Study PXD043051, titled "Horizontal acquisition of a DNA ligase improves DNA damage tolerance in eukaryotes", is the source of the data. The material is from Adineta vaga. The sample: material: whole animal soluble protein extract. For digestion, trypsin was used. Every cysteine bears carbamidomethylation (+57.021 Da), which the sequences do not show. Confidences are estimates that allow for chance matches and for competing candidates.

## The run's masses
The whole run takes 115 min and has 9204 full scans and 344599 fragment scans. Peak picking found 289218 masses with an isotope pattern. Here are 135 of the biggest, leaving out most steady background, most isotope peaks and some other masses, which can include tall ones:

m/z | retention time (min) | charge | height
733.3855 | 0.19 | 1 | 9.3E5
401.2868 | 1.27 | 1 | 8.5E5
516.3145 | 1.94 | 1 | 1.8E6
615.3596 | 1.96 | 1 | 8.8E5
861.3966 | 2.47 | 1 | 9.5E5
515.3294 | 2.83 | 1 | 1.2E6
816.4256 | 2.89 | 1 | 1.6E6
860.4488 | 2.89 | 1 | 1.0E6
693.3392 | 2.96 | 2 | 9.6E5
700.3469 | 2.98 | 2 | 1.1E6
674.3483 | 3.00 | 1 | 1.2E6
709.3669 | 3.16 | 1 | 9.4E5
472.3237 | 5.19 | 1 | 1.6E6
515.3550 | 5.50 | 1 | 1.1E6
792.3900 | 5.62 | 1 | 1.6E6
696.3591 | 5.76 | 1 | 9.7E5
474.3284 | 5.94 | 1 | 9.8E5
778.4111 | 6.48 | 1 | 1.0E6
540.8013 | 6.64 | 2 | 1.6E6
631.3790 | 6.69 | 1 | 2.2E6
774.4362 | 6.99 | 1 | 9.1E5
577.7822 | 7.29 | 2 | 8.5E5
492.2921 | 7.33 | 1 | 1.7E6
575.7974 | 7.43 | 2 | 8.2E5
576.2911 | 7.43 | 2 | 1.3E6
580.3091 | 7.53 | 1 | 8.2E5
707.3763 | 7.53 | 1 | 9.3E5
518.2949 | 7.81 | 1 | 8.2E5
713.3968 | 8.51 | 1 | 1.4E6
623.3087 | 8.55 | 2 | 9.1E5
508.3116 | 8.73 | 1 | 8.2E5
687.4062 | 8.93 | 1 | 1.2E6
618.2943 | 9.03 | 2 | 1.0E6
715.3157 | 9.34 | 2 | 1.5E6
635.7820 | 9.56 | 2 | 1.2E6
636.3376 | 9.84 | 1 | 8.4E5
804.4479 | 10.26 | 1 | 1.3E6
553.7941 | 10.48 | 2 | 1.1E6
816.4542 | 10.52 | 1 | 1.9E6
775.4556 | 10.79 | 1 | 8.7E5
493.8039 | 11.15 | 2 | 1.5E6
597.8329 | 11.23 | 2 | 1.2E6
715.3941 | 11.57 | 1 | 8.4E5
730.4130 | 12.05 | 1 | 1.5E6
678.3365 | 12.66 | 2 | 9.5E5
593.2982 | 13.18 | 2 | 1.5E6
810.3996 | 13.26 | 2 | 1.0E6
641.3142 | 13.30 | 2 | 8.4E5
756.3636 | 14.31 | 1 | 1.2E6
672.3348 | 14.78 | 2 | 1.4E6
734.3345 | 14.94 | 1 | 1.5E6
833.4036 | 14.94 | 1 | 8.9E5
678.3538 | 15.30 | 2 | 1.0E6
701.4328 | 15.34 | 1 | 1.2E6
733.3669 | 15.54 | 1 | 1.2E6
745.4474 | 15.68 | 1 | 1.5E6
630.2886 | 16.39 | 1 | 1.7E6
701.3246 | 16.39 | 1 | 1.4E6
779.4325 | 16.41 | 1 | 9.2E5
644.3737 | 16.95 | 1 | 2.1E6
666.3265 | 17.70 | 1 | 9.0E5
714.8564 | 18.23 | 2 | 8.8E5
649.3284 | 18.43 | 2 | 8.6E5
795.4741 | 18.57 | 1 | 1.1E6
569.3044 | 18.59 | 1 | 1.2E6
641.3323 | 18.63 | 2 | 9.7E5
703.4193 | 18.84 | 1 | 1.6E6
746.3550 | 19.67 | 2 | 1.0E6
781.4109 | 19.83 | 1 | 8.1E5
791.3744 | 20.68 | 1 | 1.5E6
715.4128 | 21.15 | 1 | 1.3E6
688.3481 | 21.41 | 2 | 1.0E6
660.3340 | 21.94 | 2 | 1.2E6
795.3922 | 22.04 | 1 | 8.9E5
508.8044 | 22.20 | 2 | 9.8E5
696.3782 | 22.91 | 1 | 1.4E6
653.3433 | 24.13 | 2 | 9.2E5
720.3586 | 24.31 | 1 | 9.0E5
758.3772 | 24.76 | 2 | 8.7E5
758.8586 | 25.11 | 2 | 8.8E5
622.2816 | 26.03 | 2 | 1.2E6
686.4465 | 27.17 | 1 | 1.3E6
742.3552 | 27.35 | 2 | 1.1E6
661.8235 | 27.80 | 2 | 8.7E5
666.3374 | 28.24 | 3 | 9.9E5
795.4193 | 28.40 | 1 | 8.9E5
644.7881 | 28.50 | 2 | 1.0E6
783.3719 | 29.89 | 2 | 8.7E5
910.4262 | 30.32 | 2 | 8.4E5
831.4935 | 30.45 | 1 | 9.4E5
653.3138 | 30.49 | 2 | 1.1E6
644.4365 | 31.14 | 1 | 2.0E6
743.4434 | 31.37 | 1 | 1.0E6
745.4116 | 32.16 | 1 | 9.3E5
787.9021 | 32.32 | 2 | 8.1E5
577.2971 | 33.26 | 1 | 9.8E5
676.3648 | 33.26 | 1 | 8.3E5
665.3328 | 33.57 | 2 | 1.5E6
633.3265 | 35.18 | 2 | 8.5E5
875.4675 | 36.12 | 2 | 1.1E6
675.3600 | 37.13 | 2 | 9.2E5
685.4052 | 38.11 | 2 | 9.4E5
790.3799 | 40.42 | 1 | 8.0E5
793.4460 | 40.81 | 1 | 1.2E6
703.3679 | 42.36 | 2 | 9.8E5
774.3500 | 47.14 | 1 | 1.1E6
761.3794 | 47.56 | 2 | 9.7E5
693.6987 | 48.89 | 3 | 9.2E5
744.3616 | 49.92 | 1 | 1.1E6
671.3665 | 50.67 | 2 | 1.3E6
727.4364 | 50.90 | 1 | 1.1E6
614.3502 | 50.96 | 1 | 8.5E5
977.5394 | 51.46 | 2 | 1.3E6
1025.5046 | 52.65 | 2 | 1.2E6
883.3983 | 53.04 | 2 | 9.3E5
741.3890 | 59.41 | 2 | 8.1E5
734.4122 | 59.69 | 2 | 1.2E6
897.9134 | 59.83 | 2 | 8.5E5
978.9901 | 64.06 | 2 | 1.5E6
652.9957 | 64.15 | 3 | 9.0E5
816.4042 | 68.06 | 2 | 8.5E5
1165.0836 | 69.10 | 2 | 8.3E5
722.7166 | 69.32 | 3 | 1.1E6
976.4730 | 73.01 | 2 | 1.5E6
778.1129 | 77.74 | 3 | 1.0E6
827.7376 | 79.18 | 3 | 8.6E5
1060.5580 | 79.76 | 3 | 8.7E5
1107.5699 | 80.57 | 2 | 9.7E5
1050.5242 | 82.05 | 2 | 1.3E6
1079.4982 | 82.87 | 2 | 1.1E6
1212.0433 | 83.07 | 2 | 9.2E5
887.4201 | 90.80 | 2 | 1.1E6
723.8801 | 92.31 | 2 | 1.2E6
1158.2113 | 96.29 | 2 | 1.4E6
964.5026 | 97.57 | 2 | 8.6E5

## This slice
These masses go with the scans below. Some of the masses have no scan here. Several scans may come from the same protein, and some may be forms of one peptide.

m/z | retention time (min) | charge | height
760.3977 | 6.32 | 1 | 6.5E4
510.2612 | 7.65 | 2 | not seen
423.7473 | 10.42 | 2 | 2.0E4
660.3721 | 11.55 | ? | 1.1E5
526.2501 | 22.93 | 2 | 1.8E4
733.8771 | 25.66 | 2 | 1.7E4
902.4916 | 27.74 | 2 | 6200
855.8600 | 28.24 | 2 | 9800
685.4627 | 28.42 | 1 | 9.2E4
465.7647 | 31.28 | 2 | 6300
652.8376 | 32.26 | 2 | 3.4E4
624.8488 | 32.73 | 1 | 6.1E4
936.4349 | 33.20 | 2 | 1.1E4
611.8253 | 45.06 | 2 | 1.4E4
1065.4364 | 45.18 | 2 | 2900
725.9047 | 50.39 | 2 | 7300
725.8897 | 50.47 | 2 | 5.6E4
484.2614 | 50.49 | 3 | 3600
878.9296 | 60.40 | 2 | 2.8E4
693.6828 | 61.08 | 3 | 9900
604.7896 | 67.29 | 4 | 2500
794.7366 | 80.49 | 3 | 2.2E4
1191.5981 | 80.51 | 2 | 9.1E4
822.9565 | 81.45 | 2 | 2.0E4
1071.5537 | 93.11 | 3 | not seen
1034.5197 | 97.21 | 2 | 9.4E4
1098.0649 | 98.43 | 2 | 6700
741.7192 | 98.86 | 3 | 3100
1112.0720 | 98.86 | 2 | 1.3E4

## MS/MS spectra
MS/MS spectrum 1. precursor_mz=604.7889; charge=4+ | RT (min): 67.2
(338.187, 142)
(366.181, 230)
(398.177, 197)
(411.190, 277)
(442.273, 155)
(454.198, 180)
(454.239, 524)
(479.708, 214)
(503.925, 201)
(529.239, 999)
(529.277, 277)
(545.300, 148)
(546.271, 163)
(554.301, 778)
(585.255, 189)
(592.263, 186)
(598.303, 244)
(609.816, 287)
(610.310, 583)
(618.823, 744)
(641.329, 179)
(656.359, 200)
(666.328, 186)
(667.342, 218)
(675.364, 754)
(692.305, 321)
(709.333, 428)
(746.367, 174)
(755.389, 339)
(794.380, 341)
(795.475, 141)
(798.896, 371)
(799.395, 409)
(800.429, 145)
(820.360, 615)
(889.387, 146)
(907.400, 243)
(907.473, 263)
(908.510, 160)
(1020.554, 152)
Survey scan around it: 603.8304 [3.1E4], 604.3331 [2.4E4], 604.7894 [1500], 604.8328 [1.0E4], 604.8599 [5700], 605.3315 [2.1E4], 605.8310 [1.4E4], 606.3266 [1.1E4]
Identified fragments: y5 529.28, y6 +H 666.33, y7 +Q 794.38, y8 +L 907.47, y8(2+) 454.24, y9 +I 1020.55, y10(2+) +S 554.30, y11(2+) +E 618.82, y12(2+) +L 675.36, y13(2+) +C 755.39, y13(3+) 503.93, y14(2+) +S 798.90, b3 +DLH 366.18, b4 +Y 529.24, b5 +Y 692.31, b6 +Q 820.36, b7 +S 907.40, b7(2+) 454.20, y10-H2O(2+) 545.30, y11-H2O(2+) 609.82, y11-NH3(2+) 610.31, y13-H2O(2+) 746.37, b7-H2O 889.39, a3 338.19, y14(2+) iso1 799.40
Candidate sequences:
  DLHYYQSCLESILQHSSHAK [firm]

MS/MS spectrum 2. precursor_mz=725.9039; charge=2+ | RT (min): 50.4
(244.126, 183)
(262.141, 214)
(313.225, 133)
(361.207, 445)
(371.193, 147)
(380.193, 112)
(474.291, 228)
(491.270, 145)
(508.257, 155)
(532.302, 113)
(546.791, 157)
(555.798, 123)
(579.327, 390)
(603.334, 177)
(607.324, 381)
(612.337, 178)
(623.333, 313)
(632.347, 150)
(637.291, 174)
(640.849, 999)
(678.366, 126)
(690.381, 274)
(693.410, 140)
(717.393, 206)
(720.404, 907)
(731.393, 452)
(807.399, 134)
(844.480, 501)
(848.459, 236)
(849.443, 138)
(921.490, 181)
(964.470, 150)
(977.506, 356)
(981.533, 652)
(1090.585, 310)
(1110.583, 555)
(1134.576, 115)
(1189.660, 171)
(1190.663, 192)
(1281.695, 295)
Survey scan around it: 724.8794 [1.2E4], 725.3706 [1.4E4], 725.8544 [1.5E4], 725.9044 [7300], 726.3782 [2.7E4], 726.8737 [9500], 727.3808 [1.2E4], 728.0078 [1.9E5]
Identified fragments: y2 +DK 262.14, y3 +V 361.21, y4 +L 474.29, y5 +E 603.33, y6 +Q 731.39, y7 +I 844.48, y8 +H 981.53, y8(2+) 491.27, y9 +E 1110.58, y9(2+) 555.80, y12(2+) +IGV 690.38, b6 607.32, b7 +I 720.40, b8 +Q 848.46, b9 +E 977.51, b10 +L 1090.59, b11 +V 1189.66, y2-H2O 244.13, y9-H2O(2+) 546.79, a6 579.33, prec-NH3(2+) 717.39, int. IQE 371.19, int. EHI 380.19, b11 iso1 1190.66
Candidate sequences:
  AIGVEHIQELVDK [firm]

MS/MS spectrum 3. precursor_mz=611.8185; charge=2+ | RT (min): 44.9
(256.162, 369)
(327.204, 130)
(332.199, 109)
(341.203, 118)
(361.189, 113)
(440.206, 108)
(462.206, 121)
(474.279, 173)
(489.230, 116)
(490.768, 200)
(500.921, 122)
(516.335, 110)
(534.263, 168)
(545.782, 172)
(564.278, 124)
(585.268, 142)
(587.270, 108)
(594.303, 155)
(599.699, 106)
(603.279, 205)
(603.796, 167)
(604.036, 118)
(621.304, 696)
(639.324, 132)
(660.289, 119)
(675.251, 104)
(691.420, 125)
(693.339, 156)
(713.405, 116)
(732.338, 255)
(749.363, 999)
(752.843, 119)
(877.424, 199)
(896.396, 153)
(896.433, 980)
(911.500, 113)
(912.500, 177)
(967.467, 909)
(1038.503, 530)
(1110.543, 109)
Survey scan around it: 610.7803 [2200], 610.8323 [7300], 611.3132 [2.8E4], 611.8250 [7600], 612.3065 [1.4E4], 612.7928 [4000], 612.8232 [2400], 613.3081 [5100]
Identified fragments: y4 534.26, y5 +S 621.30, y6 +Q 749.36, y7 +F 896.43, y8 +A 967.47, y9 +A 1038.50, b3 +LAA 256.16, b4 +A 327.20, b5 +F 474.28, y6-NH3 732.34, y7-NH3(2+) 440.21, int. AAAF 361.19
Candidate sequences:
  LAAAFQSMEVR [firm]

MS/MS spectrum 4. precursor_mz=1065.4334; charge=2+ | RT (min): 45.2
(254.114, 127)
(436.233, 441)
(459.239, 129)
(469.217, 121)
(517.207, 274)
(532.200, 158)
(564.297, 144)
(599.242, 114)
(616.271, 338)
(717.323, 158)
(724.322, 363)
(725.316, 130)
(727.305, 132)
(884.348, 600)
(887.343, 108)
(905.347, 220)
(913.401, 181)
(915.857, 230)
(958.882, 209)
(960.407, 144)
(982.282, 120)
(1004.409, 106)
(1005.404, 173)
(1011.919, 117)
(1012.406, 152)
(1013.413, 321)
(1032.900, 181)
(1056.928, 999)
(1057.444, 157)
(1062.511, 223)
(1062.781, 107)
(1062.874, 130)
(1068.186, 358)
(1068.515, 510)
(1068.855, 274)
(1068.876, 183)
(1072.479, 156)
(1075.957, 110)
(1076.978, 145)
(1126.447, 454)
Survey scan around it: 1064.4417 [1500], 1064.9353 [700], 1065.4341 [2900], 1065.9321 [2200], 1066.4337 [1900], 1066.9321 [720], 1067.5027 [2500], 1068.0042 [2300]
Identified fragments: y3 +FNR 436.23, y4 +Q 564.30, y5 +C 724.32, y6 +C 884.35, y7 +Q 1012.41, y8 +N 1126.45, y14(2+) 958.88, b5 616.27, b7 +EC 905.35, b8 +V 1004.41, b4-H2O 469.22, b5-NH3 599.24, b6-H2O 727.31, b7-H2O 887.34, prec-NH3(2+) 1056.93, int. NSWE 517.21, int. SWEE 532.20
Candidate sequences:
  VNSWEECVNQCCQFNR [firm]

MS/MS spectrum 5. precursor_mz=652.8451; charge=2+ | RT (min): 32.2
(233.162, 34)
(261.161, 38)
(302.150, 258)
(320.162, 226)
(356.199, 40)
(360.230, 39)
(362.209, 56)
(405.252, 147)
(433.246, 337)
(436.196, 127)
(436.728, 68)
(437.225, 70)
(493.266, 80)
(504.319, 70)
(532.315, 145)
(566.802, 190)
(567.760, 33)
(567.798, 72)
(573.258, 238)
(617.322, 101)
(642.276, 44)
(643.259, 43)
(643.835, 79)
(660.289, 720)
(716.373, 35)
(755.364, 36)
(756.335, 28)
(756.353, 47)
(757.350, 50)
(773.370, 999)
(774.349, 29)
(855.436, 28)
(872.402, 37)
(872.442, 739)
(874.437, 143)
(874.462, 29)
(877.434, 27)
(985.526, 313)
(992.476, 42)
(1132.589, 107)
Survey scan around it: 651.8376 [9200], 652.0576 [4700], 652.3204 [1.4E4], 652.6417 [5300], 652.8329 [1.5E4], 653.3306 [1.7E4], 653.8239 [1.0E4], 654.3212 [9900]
Identified fragments: y3 +CTR 436.20, y4 +H 573.26, y5 +S 660.29, y6 +I 773.37, y7 +V 872.44, y7(2+) 436.73, y8 +L 985.53, y8(2+) 493.27, y9 +F 1132.59, y9(2+) 566.80, y10(2+) +T 617.32, b3 +ATF 320.16, b4 +L 433.25, b5 +V 532.32, y5-H2O 642.28, y5-NH3 643.26, y6-H2O 755.36, y6-NH3 756.35, b3-H2O 302.15, a4 405.25, a5 504.32, prec-H2O(2+) 643.84, int. FL 261.16, int. FLV 360.23, int. TFL 362.21
Candidate sequences:
  ATFLVISHCTR [firm]

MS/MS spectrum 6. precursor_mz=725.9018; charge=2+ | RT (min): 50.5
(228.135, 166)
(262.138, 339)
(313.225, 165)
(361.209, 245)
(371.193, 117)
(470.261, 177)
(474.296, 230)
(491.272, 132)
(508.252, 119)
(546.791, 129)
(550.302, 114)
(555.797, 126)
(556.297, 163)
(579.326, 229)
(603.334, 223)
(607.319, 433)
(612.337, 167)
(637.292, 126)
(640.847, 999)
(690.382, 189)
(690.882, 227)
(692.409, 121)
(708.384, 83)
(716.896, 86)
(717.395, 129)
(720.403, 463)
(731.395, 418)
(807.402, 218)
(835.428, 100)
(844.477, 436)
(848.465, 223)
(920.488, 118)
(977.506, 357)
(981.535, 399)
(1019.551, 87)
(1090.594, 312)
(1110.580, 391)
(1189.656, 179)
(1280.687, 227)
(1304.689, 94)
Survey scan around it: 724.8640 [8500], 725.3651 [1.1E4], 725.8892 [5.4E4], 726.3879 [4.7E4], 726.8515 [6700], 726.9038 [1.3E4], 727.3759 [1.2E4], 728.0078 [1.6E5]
The same precursor as scan 2 and at about the same time. Recurring here: that scan's y5, y6, y7, y8, y8(2+), y9, y9(2+) and y12(2+).
Identified fragments: y2 +DK 262.14, y3 +V 361.21, y4 +L 474.30, y5 +E 603.33, y6 +Q 731.40, y7 +I 844.48, y8 +H 981.54, y8(2+) 491.27, y9 +E 1110.58, y9(2+) 555.80, y12(2+) +IGV 690.38, b5 470.26, b6 +H 607.32, b7 +I 720.40, b8 +Q 848.47, b9 +E 977.51, b10 +L 1090.59, b11 +V 1189.66, b12 +D 1304.69, y9-H2O(2+) 546.79, a6 579.33, a7 692.41, prec-H2O(2+) 716.90, prec-NH3(2+) 717.40, int. IQE 371.19, int. EHIQ 508.25, y9(2+) iso1 556.30, y12(2+) iso1 690.88
Candidate sequences:
  AIGVEHIQELVDK [firm]

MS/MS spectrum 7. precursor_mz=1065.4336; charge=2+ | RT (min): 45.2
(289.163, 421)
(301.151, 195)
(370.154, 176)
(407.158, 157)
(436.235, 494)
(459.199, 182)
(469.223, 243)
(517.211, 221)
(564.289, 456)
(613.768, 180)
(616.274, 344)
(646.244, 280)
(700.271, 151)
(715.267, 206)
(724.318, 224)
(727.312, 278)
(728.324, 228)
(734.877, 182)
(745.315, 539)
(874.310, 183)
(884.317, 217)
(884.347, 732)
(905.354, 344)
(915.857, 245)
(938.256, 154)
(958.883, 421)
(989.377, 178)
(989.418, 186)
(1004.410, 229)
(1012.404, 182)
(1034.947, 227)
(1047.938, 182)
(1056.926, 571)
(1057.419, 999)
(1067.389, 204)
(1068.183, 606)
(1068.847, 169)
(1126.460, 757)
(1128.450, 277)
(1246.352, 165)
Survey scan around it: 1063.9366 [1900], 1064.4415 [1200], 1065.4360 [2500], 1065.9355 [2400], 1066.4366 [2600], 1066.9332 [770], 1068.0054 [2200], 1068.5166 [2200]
The same precursor as scan 4 and at about the same time. The peaks in common include that scan's b8, y3, y4, y5, y6, y7, y8 and y14(2+).
Identified fragments: y2 +NR 289.16, y3 +F 436.24, y4 +Q 564.29, y5 +C 724.32, y6 +C 884.35, y7 +Q 1012.40, y8 +N 1126.46, y14(2+) 958.88, b3 +VNS 301.15, b5 +WE 616.27, b6 +E 745.32, b7 +C 905.35, b8 +V 1004.41, b4-H2O 469.22, b6-H2O 727.31, prec-NH3(2+) 1056.93, prec-NH3(2+) iso1 1057.42
Candidate sequences:
  VNSWEECVNQCCQFNR [firm]

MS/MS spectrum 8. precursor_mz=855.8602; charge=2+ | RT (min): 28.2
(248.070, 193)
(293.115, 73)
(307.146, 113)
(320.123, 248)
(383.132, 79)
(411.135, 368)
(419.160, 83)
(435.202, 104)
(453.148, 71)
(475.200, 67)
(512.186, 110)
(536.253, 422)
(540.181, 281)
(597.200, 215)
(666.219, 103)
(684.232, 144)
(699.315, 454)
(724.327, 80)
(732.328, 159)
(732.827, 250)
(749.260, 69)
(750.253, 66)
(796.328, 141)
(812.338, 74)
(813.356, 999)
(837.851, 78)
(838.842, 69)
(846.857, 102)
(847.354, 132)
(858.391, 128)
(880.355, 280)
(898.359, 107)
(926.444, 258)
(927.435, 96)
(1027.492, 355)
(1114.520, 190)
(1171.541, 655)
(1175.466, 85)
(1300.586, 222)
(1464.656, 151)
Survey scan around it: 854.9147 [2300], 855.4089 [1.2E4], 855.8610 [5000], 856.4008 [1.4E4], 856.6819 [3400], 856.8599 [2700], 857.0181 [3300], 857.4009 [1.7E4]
Identified fragments: y2 +CK 307.15, y3 +Q 435.20, y4 +T 536.25, y5 +Y 699.32, y6 +N 813.36, y7 +I 926.44, y8 +T 1027.49, y9 +S 1114.52, y10 +G 1171.54, y11 +E 1300.59, y12(2+) +Y 732.33, y13(2+) +C 812.34, b2 +SC 248.07, b3 +Y 411.14, b4 +E 540.18, b5 +G 597.20, b6 +S 684.23, b8 +TI 898.36, b10 +NY 1175.47, y6-NH3 796.33, b6-H2O 666.22, b8-H2O 880.36, a4 512.19, prec-H2O(2+) 846.86, prec-NH3(2+) 847.35, int. YE 293.12, y12(2+) iso1 732.83
Candidate sequences:
  SCYEGSTINYTQCK [firm]

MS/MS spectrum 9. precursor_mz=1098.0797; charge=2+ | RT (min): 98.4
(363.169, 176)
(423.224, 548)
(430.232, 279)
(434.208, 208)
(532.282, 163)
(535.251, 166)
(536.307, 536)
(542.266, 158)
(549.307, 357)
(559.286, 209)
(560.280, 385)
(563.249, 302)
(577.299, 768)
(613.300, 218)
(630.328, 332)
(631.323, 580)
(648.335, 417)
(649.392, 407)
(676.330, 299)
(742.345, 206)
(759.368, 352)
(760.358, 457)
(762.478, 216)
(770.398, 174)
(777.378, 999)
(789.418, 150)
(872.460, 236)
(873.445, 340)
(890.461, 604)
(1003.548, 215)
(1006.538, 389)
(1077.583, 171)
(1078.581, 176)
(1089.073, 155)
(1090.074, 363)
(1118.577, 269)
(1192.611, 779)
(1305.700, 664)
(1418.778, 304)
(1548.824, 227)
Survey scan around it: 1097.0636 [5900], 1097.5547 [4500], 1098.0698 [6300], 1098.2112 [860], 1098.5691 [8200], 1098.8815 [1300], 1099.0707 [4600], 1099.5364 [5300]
Identified fragments: y3 +FEK 423.22, y4 +L 536.31, y5 +L 649.39, y6 +I 762.48, y8 +DE 1006.54, y9 +A 1077.58, y10 +D 1192.61, y11 +I 1305.70, y12 +I 1418.78, b4 430.23, b5 +F 577.30, b6 +A 648.34, b7 +E 777.38, b8 +I 890.46, b9 +I 1003.55, b10 +D 1118.58, b5-H2O 559.29, b6-H2O 630.33, b7-H2O 759.37, b7-NH3 760.36, b8-H2O 872.46, a5 549.31, prec-H2O(2+) 1089.07, int. TNF 363.17, y9 iso1 1078.58
Candidate sequences:
  TLTNFAEIIDADEILLFEK [firm]

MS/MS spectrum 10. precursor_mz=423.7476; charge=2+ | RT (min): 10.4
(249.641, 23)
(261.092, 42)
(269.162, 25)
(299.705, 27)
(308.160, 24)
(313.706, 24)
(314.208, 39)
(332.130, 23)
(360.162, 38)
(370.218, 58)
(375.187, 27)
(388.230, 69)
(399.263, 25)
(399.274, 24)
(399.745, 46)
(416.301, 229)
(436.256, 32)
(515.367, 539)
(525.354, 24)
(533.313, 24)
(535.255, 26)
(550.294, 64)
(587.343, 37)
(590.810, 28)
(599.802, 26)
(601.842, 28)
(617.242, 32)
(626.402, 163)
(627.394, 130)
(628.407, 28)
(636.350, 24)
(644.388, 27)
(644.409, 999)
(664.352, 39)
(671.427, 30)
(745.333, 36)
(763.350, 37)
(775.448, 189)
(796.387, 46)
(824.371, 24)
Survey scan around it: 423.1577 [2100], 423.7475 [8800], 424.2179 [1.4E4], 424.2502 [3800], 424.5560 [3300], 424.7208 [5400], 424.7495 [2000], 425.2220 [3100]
Identified fragments: y3 +LKR 416.30, y4 +V 515.37, y5 +E 644.41, y6 +M 775.45, y6(2+) 388.23, b3 +AME 332.13, y3-NH3 399.27, y5-H2O 626.40, y5-NH3 627.39, y5-H2O(2+) 313.71, int. ME 261.09, int. MEV 360.16
Candidate sequences:
  AMEVLKR [firm]

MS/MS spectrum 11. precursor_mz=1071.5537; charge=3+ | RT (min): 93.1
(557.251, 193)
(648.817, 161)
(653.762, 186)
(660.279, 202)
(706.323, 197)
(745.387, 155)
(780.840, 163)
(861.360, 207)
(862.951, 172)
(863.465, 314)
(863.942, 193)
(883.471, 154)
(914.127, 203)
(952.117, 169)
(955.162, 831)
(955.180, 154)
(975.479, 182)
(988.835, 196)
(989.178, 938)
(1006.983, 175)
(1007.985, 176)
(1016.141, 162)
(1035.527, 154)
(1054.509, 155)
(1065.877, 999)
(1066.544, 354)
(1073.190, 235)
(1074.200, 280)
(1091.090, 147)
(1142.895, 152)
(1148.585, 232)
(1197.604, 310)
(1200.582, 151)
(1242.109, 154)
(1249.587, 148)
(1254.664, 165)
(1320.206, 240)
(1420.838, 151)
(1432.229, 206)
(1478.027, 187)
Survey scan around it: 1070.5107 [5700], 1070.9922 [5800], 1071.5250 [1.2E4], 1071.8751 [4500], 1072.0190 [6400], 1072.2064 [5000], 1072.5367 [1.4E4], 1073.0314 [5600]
Identified fragments: no assignments
Candidate sequences: no confident match

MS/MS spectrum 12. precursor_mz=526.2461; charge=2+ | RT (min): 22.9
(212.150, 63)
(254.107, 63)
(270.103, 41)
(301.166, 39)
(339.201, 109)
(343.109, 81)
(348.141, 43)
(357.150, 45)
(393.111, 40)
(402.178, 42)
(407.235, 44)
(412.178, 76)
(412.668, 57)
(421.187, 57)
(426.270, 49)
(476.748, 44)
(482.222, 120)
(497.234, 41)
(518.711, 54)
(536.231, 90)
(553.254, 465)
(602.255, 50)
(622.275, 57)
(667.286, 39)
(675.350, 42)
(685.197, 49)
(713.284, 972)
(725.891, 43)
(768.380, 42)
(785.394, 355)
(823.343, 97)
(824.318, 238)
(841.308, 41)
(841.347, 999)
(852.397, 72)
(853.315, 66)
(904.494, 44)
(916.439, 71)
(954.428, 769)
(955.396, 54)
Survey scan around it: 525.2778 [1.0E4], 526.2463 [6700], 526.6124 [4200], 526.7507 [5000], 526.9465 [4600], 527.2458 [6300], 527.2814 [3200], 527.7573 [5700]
Identified fragments: y3 +CFR 482.22, y4 +A 553.25, y5 +C 713.28, y5(2+) 357.15, y6 +Q 841.35, y7 +L 954.43, b3 +PLQ 339.20, y4-NH3 536.23, y6-NH3 824.32, y6-NH3(2+) 412.67, int. LQC 402.18
Candidate sequences:
  PLQCACFR [firm]

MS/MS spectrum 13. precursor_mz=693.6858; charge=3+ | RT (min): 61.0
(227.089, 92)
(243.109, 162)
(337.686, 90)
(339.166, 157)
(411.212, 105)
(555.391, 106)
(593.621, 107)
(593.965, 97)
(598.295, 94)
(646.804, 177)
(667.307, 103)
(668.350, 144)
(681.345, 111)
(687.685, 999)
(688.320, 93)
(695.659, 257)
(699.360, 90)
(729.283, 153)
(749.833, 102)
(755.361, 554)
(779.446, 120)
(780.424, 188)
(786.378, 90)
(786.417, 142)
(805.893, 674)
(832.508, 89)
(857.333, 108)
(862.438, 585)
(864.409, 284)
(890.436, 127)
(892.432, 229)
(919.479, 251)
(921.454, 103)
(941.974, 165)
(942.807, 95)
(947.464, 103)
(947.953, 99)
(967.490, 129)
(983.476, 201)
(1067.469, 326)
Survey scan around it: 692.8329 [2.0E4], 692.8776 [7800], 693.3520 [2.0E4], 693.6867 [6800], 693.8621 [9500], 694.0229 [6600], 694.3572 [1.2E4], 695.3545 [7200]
Identified fragments: y5 729.28, y6 +Q 857.33, y8 +PL 1067.47, y9(2+) +K 598.30, y12(2+) +NLS 755.36, y13(2+) +T 805.89, y14(2+) +L 862.44, b2 +QN 243.11, y16-NH3(2+) 967.49, b3-NH3 339.17, b7-H2O 779.45, b7-NH3 780.42, prec-H2O(3+) 687.69
Candidate sequences:
  QNILTNLSKPLQCSCFR [firm]

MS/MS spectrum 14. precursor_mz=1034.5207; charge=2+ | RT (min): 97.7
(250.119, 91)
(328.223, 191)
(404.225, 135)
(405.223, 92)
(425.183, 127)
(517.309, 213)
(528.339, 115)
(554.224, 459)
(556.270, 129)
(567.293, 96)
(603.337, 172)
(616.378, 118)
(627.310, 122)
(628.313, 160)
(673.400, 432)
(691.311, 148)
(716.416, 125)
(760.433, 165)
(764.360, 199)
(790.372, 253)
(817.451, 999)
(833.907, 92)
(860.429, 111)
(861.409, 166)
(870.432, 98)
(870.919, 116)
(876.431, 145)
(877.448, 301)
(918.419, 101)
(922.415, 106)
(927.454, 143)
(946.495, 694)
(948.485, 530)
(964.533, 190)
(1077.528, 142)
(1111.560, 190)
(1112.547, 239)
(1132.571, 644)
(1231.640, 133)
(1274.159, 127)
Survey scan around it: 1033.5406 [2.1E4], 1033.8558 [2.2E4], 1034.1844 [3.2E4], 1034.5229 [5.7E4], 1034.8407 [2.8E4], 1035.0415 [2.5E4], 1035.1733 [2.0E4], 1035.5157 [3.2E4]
Identified fragments: y5 603.34, y6 +I 716.42, y7 +T 817.45, y8 +F 964.53, y14(2+) 870.92, y15(2+) +L 927.45, b3 +TIL 328.22, b5 +LS 528.34, b8 +CDD 918.42, y9-NH3(2+) 567.29
Candidate sequences:
  TILLSCDDWFTIDDLLK [firm]

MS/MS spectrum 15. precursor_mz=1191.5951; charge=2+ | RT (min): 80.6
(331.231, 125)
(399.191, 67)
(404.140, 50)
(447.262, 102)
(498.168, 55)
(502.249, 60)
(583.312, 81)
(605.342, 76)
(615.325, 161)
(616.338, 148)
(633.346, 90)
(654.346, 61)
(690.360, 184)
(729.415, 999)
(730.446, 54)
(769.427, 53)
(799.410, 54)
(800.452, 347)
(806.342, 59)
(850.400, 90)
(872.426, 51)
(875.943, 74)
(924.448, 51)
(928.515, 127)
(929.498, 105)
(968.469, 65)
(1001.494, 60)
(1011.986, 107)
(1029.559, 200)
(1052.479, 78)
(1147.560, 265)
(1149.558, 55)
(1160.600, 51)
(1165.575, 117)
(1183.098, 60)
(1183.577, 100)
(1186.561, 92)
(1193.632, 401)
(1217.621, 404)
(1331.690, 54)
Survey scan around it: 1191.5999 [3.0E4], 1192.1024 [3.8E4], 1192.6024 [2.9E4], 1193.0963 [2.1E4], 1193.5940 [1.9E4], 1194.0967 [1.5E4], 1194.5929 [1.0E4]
Identified fragments: y3 +LAK 331.23, y7 729.42, y8 +A 800.45, y9 +Q 928.52, y10 +T 1029.56, y11 +M 1160.60, y12 +G 1217.62, y18(2+) 968.47, y19(2+) +S 1011.99, b4 447.26, b5 +W 633.35, b6 +G 690.36, b7 +C 850.40, b9 +TT 1052.48, b10 +I 1165.58, b5-H2O 615.33, b10-H2O 1147.56, a5 605.34, int. APET 399.19, int. WGC 404.14, int. PETALA 583.31
Candidate sequences:
  VFISWGCTTIGMTQAPETALAK [firm]

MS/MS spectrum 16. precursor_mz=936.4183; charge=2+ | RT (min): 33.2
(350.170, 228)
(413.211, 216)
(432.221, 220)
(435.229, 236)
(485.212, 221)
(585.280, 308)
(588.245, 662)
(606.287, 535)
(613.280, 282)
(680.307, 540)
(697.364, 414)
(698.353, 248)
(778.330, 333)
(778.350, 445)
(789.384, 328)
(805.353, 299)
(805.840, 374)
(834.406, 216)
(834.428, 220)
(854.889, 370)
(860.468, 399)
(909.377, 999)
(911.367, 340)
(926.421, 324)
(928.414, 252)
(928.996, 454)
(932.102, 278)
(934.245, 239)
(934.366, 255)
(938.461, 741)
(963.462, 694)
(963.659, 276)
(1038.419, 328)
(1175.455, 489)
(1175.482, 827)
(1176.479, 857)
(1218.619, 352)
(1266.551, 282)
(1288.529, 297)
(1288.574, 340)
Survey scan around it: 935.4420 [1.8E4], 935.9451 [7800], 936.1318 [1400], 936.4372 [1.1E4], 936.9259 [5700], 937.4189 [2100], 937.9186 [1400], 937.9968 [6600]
Identified fragments: y3 +QER 432.22, y5 +SS 606.29, y7 +GD 778.33, y8 +M 909.38, y9 +E 1038.42, y10 +H 1175.48, y10(2+) 588.25, y11 +I 1288.57, y12(2+) +A 680.31, y14(2+) +SY 805.35, y15(2+) +V 854.89, b3 +YVS 350.17, b6 +YAI 697.36, b7 +H 834.41, b8 +E 963.46, b11 +MGD 1266.55, int. SYAI 435.23, y10 iso1 1176.48
Candidate sequences:
  YVSYAIHEMGDSSQER [firm]

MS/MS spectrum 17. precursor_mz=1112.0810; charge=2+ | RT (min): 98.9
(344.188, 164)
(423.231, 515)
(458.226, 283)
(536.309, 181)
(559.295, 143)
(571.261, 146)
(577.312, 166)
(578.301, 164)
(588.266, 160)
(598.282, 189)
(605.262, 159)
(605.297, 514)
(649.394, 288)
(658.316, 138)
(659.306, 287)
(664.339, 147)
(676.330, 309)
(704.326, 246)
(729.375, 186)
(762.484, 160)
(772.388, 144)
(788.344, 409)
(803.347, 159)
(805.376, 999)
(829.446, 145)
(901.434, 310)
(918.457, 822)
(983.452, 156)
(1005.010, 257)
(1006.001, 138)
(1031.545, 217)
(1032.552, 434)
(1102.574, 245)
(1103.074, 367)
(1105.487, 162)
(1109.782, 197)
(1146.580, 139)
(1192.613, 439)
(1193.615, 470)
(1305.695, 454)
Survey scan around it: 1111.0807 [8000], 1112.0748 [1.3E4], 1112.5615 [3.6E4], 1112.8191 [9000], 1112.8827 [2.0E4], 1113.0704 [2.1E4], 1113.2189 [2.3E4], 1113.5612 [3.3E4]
Identified fragments: y3 +FEK 423.23, y4 +L 536.31, y5 +L 649.39, y6 +I 762.48, y10 1192.61, y11 +I 1305.70, y17(2+) 1005.01, b3 +TLE 344.19, b4 +N 458.23, b5 +F 605.30, b6 +A 676.33, b7 +E 805.38, b8 +I 918.46, b9 +I 1031.55, b10 +D 1146.58, b5-NH3 588.27, b6-H2O 658.32, b6-NH3 659.31, b7-NH3 788.34, b8-NH3 901.43, prec-H2O(2+) 1103.07, y10 iso1 1193.62
Candidate sequences:
  TLENFAEIIDADEILLFEK [firm]

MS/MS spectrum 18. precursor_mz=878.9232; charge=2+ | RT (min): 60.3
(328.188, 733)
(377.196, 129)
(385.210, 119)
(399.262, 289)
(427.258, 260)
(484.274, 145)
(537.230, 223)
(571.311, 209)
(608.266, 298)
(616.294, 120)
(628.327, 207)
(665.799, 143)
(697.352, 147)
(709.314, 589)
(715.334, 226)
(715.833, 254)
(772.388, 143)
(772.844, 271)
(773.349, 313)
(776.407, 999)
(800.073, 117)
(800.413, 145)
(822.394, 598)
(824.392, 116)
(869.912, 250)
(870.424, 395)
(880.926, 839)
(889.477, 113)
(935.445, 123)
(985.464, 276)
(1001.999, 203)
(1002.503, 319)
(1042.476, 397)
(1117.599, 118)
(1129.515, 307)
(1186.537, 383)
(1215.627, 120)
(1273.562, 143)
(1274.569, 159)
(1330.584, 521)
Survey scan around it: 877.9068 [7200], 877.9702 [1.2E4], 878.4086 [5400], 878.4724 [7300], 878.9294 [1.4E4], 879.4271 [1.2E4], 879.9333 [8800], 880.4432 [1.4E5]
Identified fragments: y3 +MAR 377.20, y4 +C 537.23, y5 +A 608.27, y6 +T 709.31, y7 +L 822.39, y8 +Y 985.46, y9 +G 1042.48, y10 +S 1129.52, y11 +G 1186.54, y12 +S 1273.56, y13 +G 1330.58, y13(2+) 665.80, y14(2+) +V 715.33, y15(2+) +D 772.84, b3 +VLD 328.19, b4 +V 427.26, b5 +G 484.27, b6 +S 571.31, b7 +G 628.33, b9 +SG 772.39, b10 +Y 935.45, b8-H2O 697.35, a4 399.26, prec-H2O(2+) 869.91, prec-NH3(2+) 870.42, int. LDVG 385.21, y14(2+) iso1 715.83, y15(2+) iso1 773.35, y12 iso1 1274.57
Candidate sequences:
  VLDVGSGSGYLTACMAR [firm]

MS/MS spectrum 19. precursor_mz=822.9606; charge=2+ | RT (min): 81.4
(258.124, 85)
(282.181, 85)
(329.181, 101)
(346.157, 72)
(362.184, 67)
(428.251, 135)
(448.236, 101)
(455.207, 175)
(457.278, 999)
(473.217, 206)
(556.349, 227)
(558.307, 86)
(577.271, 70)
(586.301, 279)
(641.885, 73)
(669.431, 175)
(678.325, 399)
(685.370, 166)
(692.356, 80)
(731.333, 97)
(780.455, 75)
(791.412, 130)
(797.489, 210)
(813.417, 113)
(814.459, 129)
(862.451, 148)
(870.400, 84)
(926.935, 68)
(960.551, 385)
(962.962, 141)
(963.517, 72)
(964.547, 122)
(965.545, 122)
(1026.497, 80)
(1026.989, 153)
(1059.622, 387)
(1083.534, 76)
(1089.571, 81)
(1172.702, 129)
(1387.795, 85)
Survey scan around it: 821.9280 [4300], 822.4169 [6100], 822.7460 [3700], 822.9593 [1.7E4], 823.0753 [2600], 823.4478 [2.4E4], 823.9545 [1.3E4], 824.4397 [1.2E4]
Identified fragments: y4 457.28, y5 +V 556.35, y6 +L 669.43, y7 +Q 797.49, y8 +Y 960.55, y9 +V 1059.62, y10 +I 1172.70, y12 +SQ 1387.80, b2 +AW 258.12, b4 +SQ 473.22, b5 +I 586.30, b6 +V 685.37, b9 +YQL 1089.57, y7-NH3 780.46, b4-H2O 455.21, a5 558.31, prec-NH3(2+) 814.46, int. SQI 329.18, int. SQIV 428.25
Candidate sequences:
  AWSQIVYQLVPNVK [firm]

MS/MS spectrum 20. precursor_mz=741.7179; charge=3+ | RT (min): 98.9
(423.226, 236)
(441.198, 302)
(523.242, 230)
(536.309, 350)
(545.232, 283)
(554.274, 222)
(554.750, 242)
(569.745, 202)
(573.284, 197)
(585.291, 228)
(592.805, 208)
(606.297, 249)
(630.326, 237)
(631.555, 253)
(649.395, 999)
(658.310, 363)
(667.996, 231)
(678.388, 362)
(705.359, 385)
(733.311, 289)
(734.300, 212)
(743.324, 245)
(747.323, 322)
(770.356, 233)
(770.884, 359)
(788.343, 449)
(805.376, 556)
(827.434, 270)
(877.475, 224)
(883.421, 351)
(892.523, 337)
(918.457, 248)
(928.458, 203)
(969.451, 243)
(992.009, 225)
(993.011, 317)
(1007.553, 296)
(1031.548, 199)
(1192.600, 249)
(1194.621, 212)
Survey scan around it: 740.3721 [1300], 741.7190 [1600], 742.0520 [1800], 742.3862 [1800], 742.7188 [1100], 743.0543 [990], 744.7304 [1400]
The same neutral mass as scan 17, at another charge and at about the same time. The peaks in common include scan 17's b7, b8, b9, y3, y4, y5 and y10.
Identified fragments: y3 +FEK 423.23, y4 +L 536.31, y5 +L 649.40, y10 1192.60, b7 805.38, b8 +I 918.46, b9 +I 1031.55, b4-NH3 441.20, b7-NH3 788.34
Candidate sequences:
  TLENFAEIIDADEILLFEK [good]

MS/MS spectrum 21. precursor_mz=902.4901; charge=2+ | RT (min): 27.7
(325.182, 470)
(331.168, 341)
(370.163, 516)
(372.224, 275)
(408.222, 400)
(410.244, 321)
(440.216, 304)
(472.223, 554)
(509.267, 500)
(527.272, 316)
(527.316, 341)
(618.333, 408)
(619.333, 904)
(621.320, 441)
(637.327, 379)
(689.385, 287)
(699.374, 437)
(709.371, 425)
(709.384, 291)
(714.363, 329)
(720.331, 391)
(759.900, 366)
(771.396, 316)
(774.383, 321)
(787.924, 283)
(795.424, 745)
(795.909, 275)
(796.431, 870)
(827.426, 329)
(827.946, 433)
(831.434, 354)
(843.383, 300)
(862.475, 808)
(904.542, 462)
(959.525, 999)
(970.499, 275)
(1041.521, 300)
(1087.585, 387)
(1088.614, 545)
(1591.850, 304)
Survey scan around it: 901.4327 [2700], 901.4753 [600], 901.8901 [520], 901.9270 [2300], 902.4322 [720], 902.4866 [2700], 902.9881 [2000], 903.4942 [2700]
Identified fragments: no assignments
Candidate sequences: none found

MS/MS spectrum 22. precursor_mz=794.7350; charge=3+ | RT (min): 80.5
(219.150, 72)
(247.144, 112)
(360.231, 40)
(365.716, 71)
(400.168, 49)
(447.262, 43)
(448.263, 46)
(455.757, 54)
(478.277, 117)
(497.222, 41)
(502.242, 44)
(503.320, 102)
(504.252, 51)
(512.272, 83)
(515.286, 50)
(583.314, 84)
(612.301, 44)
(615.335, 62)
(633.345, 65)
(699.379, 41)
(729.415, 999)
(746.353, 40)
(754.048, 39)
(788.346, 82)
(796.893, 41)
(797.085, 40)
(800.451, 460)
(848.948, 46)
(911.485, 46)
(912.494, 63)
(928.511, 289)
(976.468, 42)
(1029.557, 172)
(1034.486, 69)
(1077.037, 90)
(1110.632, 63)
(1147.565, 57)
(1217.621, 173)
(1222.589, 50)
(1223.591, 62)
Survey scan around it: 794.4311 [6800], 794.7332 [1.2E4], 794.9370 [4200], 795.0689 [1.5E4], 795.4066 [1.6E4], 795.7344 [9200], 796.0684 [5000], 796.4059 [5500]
Same neutral mass as scan 15, in a different charge state and at about the same time. Shared peaks include that scan's b4, b5, y7, y8, y9, y10 and y12.
Identified fragments: y5 503.32, y7 +PE 729.42, y8 +A 800.45, y9 +Q 928.51, y10 +T 1029.56, y10(2+) 515.29, y12 +GM 1217.62, b2 +VF 247.14, b3 +I 360.23, b4 +S 447.26, b5 +W 633.35, b11 1222.59, y9-NH3 911.49, y9-H2O(2+) 455.76, b5-H2O 615.34, b9-H2O 1034.49, b10-H2O 1147.57, a2 219.15, int. PETAL 512.27, int. PETALA 583.31, b11 iso1 1223.59
Candidate sequences:
  VFISWGCTTIGMTQAPETALAK [firm]

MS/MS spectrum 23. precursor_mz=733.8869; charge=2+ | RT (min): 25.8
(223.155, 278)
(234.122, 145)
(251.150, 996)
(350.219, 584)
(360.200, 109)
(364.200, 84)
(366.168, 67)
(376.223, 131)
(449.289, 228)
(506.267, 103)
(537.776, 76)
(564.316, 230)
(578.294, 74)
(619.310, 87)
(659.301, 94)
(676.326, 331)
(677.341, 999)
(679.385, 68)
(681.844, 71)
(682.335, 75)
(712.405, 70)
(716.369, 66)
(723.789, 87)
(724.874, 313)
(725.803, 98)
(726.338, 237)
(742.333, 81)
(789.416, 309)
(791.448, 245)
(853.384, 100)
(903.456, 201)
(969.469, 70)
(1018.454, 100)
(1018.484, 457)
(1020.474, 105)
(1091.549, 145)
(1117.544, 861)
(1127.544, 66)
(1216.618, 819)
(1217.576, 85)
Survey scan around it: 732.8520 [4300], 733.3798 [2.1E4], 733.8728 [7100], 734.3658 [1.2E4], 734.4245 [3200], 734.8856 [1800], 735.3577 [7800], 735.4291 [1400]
Identified fragments: y3 +QTK 376.22, y5 +NE 619.31, y6 +G 676.33, y7 +L 789.42, y8 +N 903.46, y9 +D 1018.48, y10 +V 1117.54, y11 +V 1216.62, y12(2+) +H 677.34, b2 +LH 251.15, b3 +V 350.22, b4 +V 449.29, b5 +D 564.32, b7 +NL 791.45, b10 +GNE 1091.55, y6-NH3 659.30, a2 223.16, prec-H2O(2+) 724.87
Candidate sequences:
  LHVVDNLGNEQTK [firm]

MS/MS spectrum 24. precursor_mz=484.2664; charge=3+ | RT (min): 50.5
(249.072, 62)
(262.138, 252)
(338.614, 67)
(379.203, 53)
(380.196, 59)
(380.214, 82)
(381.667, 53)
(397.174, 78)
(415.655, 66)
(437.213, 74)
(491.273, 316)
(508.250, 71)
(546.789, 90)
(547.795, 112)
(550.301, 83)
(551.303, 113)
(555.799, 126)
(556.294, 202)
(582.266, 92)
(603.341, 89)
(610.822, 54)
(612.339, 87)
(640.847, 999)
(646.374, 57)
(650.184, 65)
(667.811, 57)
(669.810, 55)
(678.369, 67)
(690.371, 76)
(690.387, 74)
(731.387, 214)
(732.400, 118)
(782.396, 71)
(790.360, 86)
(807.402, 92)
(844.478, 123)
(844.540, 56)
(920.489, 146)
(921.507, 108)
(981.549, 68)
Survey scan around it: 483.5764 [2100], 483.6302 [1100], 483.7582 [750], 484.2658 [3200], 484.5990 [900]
The same neutral mass as scan 6, at another charge and at about the same time. The peaks in common include scan 6's y2, y5, y6, y7, y8, y8(2+), y9(2+) and y12(2+).
Identified fragments: y2 +DK 262.14, y5 +ELV 603.34, y6 +Q 731.39, y7 +I 844.48, y8 +H 981.55, y8(2+) 491.27, y9(2+) +E 555.80, y12(2+) +IGV 690.39, y9-H2O(2+) 546.79, int. EHI 380.20
Candidate sequences:
  AIGVEHIQELVDK [firm]

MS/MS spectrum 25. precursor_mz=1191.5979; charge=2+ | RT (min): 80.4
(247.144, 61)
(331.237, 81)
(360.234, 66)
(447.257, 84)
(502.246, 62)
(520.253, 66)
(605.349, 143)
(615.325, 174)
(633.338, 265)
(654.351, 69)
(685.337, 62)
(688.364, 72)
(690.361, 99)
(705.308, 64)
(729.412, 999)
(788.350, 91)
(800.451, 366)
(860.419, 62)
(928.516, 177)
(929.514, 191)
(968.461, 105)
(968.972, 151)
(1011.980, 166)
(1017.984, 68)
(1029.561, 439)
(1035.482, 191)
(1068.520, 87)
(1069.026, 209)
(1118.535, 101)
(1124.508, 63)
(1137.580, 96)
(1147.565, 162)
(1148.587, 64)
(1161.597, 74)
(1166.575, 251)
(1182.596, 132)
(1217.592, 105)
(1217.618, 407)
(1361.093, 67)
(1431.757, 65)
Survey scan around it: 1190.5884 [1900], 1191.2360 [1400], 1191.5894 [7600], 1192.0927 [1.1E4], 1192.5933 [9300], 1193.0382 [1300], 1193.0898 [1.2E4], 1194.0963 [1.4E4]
The same neutral mass as scan 22, at another charge and at about the same time. The peaks in common include that scan's b3, b4, b5, y7, y8, y9, y10 and y12.
Identified fragments: y3 +LAK 331.24, y7 729.41, y8 +A 800.45, y9 +Q 928.52, y10 +T 1029.56, y12 +GM 1217.62, y14 +TI 1431.76, y18(2+) 968.46, y19(2+) +S 1011.98, y20(2+) +I 1068.52, b2 +VF 247.14, b3 +I 360.23, b4 +S 447.26, b5 +W 633.34, b6 +G 690.36, b5-H2O 615.33, b10-H2O 1147.57, prec-H2O(2+) 1182.60, y9 iso1 929.51, y20(2+) iso1 1069.03
Candidate sequences:
  VFISWGCTTIGMTQAPETALAK [firm]

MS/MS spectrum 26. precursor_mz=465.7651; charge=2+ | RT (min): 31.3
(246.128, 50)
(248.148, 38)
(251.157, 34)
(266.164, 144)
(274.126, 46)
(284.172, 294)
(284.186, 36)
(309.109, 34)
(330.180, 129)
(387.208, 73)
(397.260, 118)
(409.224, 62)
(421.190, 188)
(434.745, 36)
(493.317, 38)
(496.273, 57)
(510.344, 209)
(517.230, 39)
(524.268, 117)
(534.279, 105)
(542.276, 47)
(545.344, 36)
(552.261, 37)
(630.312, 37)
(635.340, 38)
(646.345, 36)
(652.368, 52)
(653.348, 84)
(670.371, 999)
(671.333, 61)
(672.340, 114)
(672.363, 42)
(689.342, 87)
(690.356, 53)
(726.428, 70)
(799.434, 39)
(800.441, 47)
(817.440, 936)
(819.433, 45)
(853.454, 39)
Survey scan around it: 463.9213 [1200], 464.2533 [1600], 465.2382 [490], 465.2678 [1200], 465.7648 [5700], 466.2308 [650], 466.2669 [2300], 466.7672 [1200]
Identified fragments: y2 +HK 284.17, y3 +I 397.26, y4 +L 510.34, y5 +C 670.37, y6 +F 817.44, y6(2+) 409.22, b3 +IFC 421.19, b4 +L 534.28, y4-NH3 493.32, y5-NH3 653.35, int. CLI 387.21, int. CLIH 524.27
Candidate sequences:
  IFCLIHK [firm]

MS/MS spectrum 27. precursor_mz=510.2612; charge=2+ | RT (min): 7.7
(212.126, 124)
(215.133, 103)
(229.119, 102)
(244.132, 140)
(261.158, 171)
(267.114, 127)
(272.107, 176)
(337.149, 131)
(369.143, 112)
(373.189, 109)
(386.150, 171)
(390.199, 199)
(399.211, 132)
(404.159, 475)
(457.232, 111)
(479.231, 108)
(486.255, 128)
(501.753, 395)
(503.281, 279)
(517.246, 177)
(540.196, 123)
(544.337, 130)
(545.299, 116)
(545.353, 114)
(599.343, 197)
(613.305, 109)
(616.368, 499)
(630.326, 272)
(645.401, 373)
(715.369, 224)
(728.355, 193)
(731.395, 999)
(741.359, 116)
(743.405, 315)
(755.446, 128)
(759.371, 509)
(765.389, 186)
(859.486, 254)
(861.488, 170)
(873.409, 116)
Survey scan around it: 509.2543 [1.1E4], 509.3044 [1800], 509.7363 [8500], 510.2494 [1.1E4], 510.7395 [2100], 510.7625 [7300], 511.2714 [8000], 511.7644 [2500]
Identified fragments: y2 +NK 261.16, y3 +E 390.20, y4 +L 503.28, y5 +L 616.37, y6 +D 731.40, y7 +K 859.49, b3 +CKD 404.16, b4 +L 517.25, b5 +L 630.33, b6 +E 759.37, b7 +N 873.41, y2-NH3 244.13, y4-NH3 486.26, y5-NH3 599.34, b2-NH3 272.11, b3-H2O 386.15, b5-NH3 613.31, b6-H2O 741.36, prec-NH3(2+) 501.75, int. DL 229.12
Candidate sequences:
  CKDLLENK [firm]

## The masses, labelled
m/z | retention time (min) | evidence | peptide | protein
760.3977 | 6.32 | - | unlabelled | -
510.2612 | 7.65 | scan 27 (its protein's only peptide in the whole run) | CKDLLENK | Uncharacterized protein (A0A814KMA7) (rests on one peptide)
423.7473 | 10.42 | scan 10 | AMEVLKR | Purine nucleoside phosphorylase (A0A814FBD6)
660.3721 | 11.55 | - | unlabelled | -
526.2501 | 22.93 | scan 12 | PLQCACFR | CWH43-like N-terminal domain-containing protein (A0A814KVF0)
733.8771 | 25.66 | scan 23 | LHVVDNLGNEQTK | G-protein coupled receptors family 1 profile domain-containing protein (A0A816DBV1)
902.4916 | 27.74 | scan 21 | unlabelled | -
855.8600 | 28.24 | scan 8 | SCYEGSTINYTQCK | USP domain-containing protein (A0A815DHU9)
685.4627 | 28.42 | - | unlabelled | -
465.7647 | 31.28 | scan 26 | IFCLIHK | CWH43-like N-terminal domain-containing protein (A0A814KVF0)
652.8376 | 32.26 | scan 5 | ATFLVISHCTR | CWH43-like N-terminal domain-containing protein (A0A814KVF0)
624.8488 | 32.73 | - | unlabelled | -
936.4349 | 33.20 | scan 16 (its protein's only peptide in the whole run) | YVSYAIHEMGDSSQER | C2 domain-containing protein (A0A819B729) (rests on one peptide)
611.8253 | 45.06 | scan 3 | LAAAFQSMEVR | CWH43-like N-terminal domain-containing protein (A0A814KVF0)
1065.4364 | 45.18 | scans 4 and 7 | VNSWEECVNQCCQFNR | G-protein coupled receptors family 1 profile domain-containing protein (A0A816DBV1)
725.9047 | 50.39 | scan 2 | AIGVEHIQELVDK | Protein-L-isoaspartate O-methyltransferase (A0A815IJI5)
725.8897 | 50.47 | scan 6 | AIGVEHIQELVDK | Protein-L-isoaspartate O-methyltransferase (A0A815IJI5)
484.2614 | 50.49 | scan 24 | AIGVEHIQELVDK | Protein-L-isoaspartate O-methyltransferase (A0A815IJI5)
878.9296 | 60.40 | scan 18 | VLDVGSGSGYLTACMAR | Protein-L-isoaspartate O-methyltransferase (A0A815IJI5)
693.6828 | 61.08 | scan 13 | QNILTNLSKPLQCSCFR | a variant or close relative of CWH43-like N-terminal domain-containing protein (A0A814KVF0)
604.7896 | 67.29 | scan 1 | DLHYYQSCLESILQHSSHAK | a variant or close relative of CWH43-like N-terminal domain-containing protein (A0A814KVF0)
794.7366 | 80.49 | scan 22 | VFISWGCTTIGMTQAPETALAK | Purine nucleoside phosphorylase (A0A814FBD6)
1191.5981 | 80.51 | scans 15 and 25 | VFISWGCTTIGMTQAPETALAK | Purine nucleoside phosphorylase (A0A814FBD6)
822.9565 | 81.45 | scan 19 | AWSQIVYQLVPNVK | CWH43-like N-terminal domain-containing protein (A0A814KVF0)
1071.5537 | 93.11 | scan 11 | unlabelled | -
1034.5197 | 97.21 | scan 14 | TILLSCDDWFTIDDLLK | USP domain-containing protein (A0A815DHU9)
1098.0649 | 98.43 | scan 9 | TLTNFAEIIDADEILLFEK | a variant or close relative of CWH43-like N-terminal domain-containing protein (A0A814KVF0)
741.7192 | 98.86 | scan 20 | TLENFAEIIDADEILLFEK | CWH43-like N-terminal domain-containing protein (A0A814KVF0)
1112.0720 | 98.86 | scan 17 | TLENFAEIIDADEILLFEK | CWH43-like N-terminal domain-containing protein (A0A814KVF0)

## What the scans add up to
- Scans 1, 3, 5, 9, 12, 13, 17, 19, 20 and 26: 9 peptides of CWH43-like N-terminal domain-containing protein (EDS130_LOCUS17625, A0A814KVF0, Adineta ricciae) or of its close relatives.
- Scans 2, 6, 18 and 24: 2 peptides of Protein-L-isoaspartate O-methyltransferase (IZO911_LOCUS37509, A0A815IJI5, Adineta steineri). These scans cover residues 108-124 and 132-144 of its 256 residues.
- Scans 4, 7 and 23: 2 peptides of G-protein coupled receptors family 1 profile domain-containing protein (XAT740_LOCUS51657, A0A816DBV1, Adineta ricciae). These scans cover residues 315-330 and 729-741 of its 1049 residues.
- Scans 8 and 14: 2 peptides of USP domain-containing protein (IZO911_LOCUS33899, A0A815DHU9, Adineta steineri). These scans cover residues 169-182 and 377-393 of its 1758 residues.
- Scans 10, 15, 22 and 25: 2 peptides of Purine nucleoside phosphorylase (XAT740_LOCUS12159, A0A814FBD6, Adineta ricciae). These scans cover residues 182-203 and 243-249 of its 277 residues.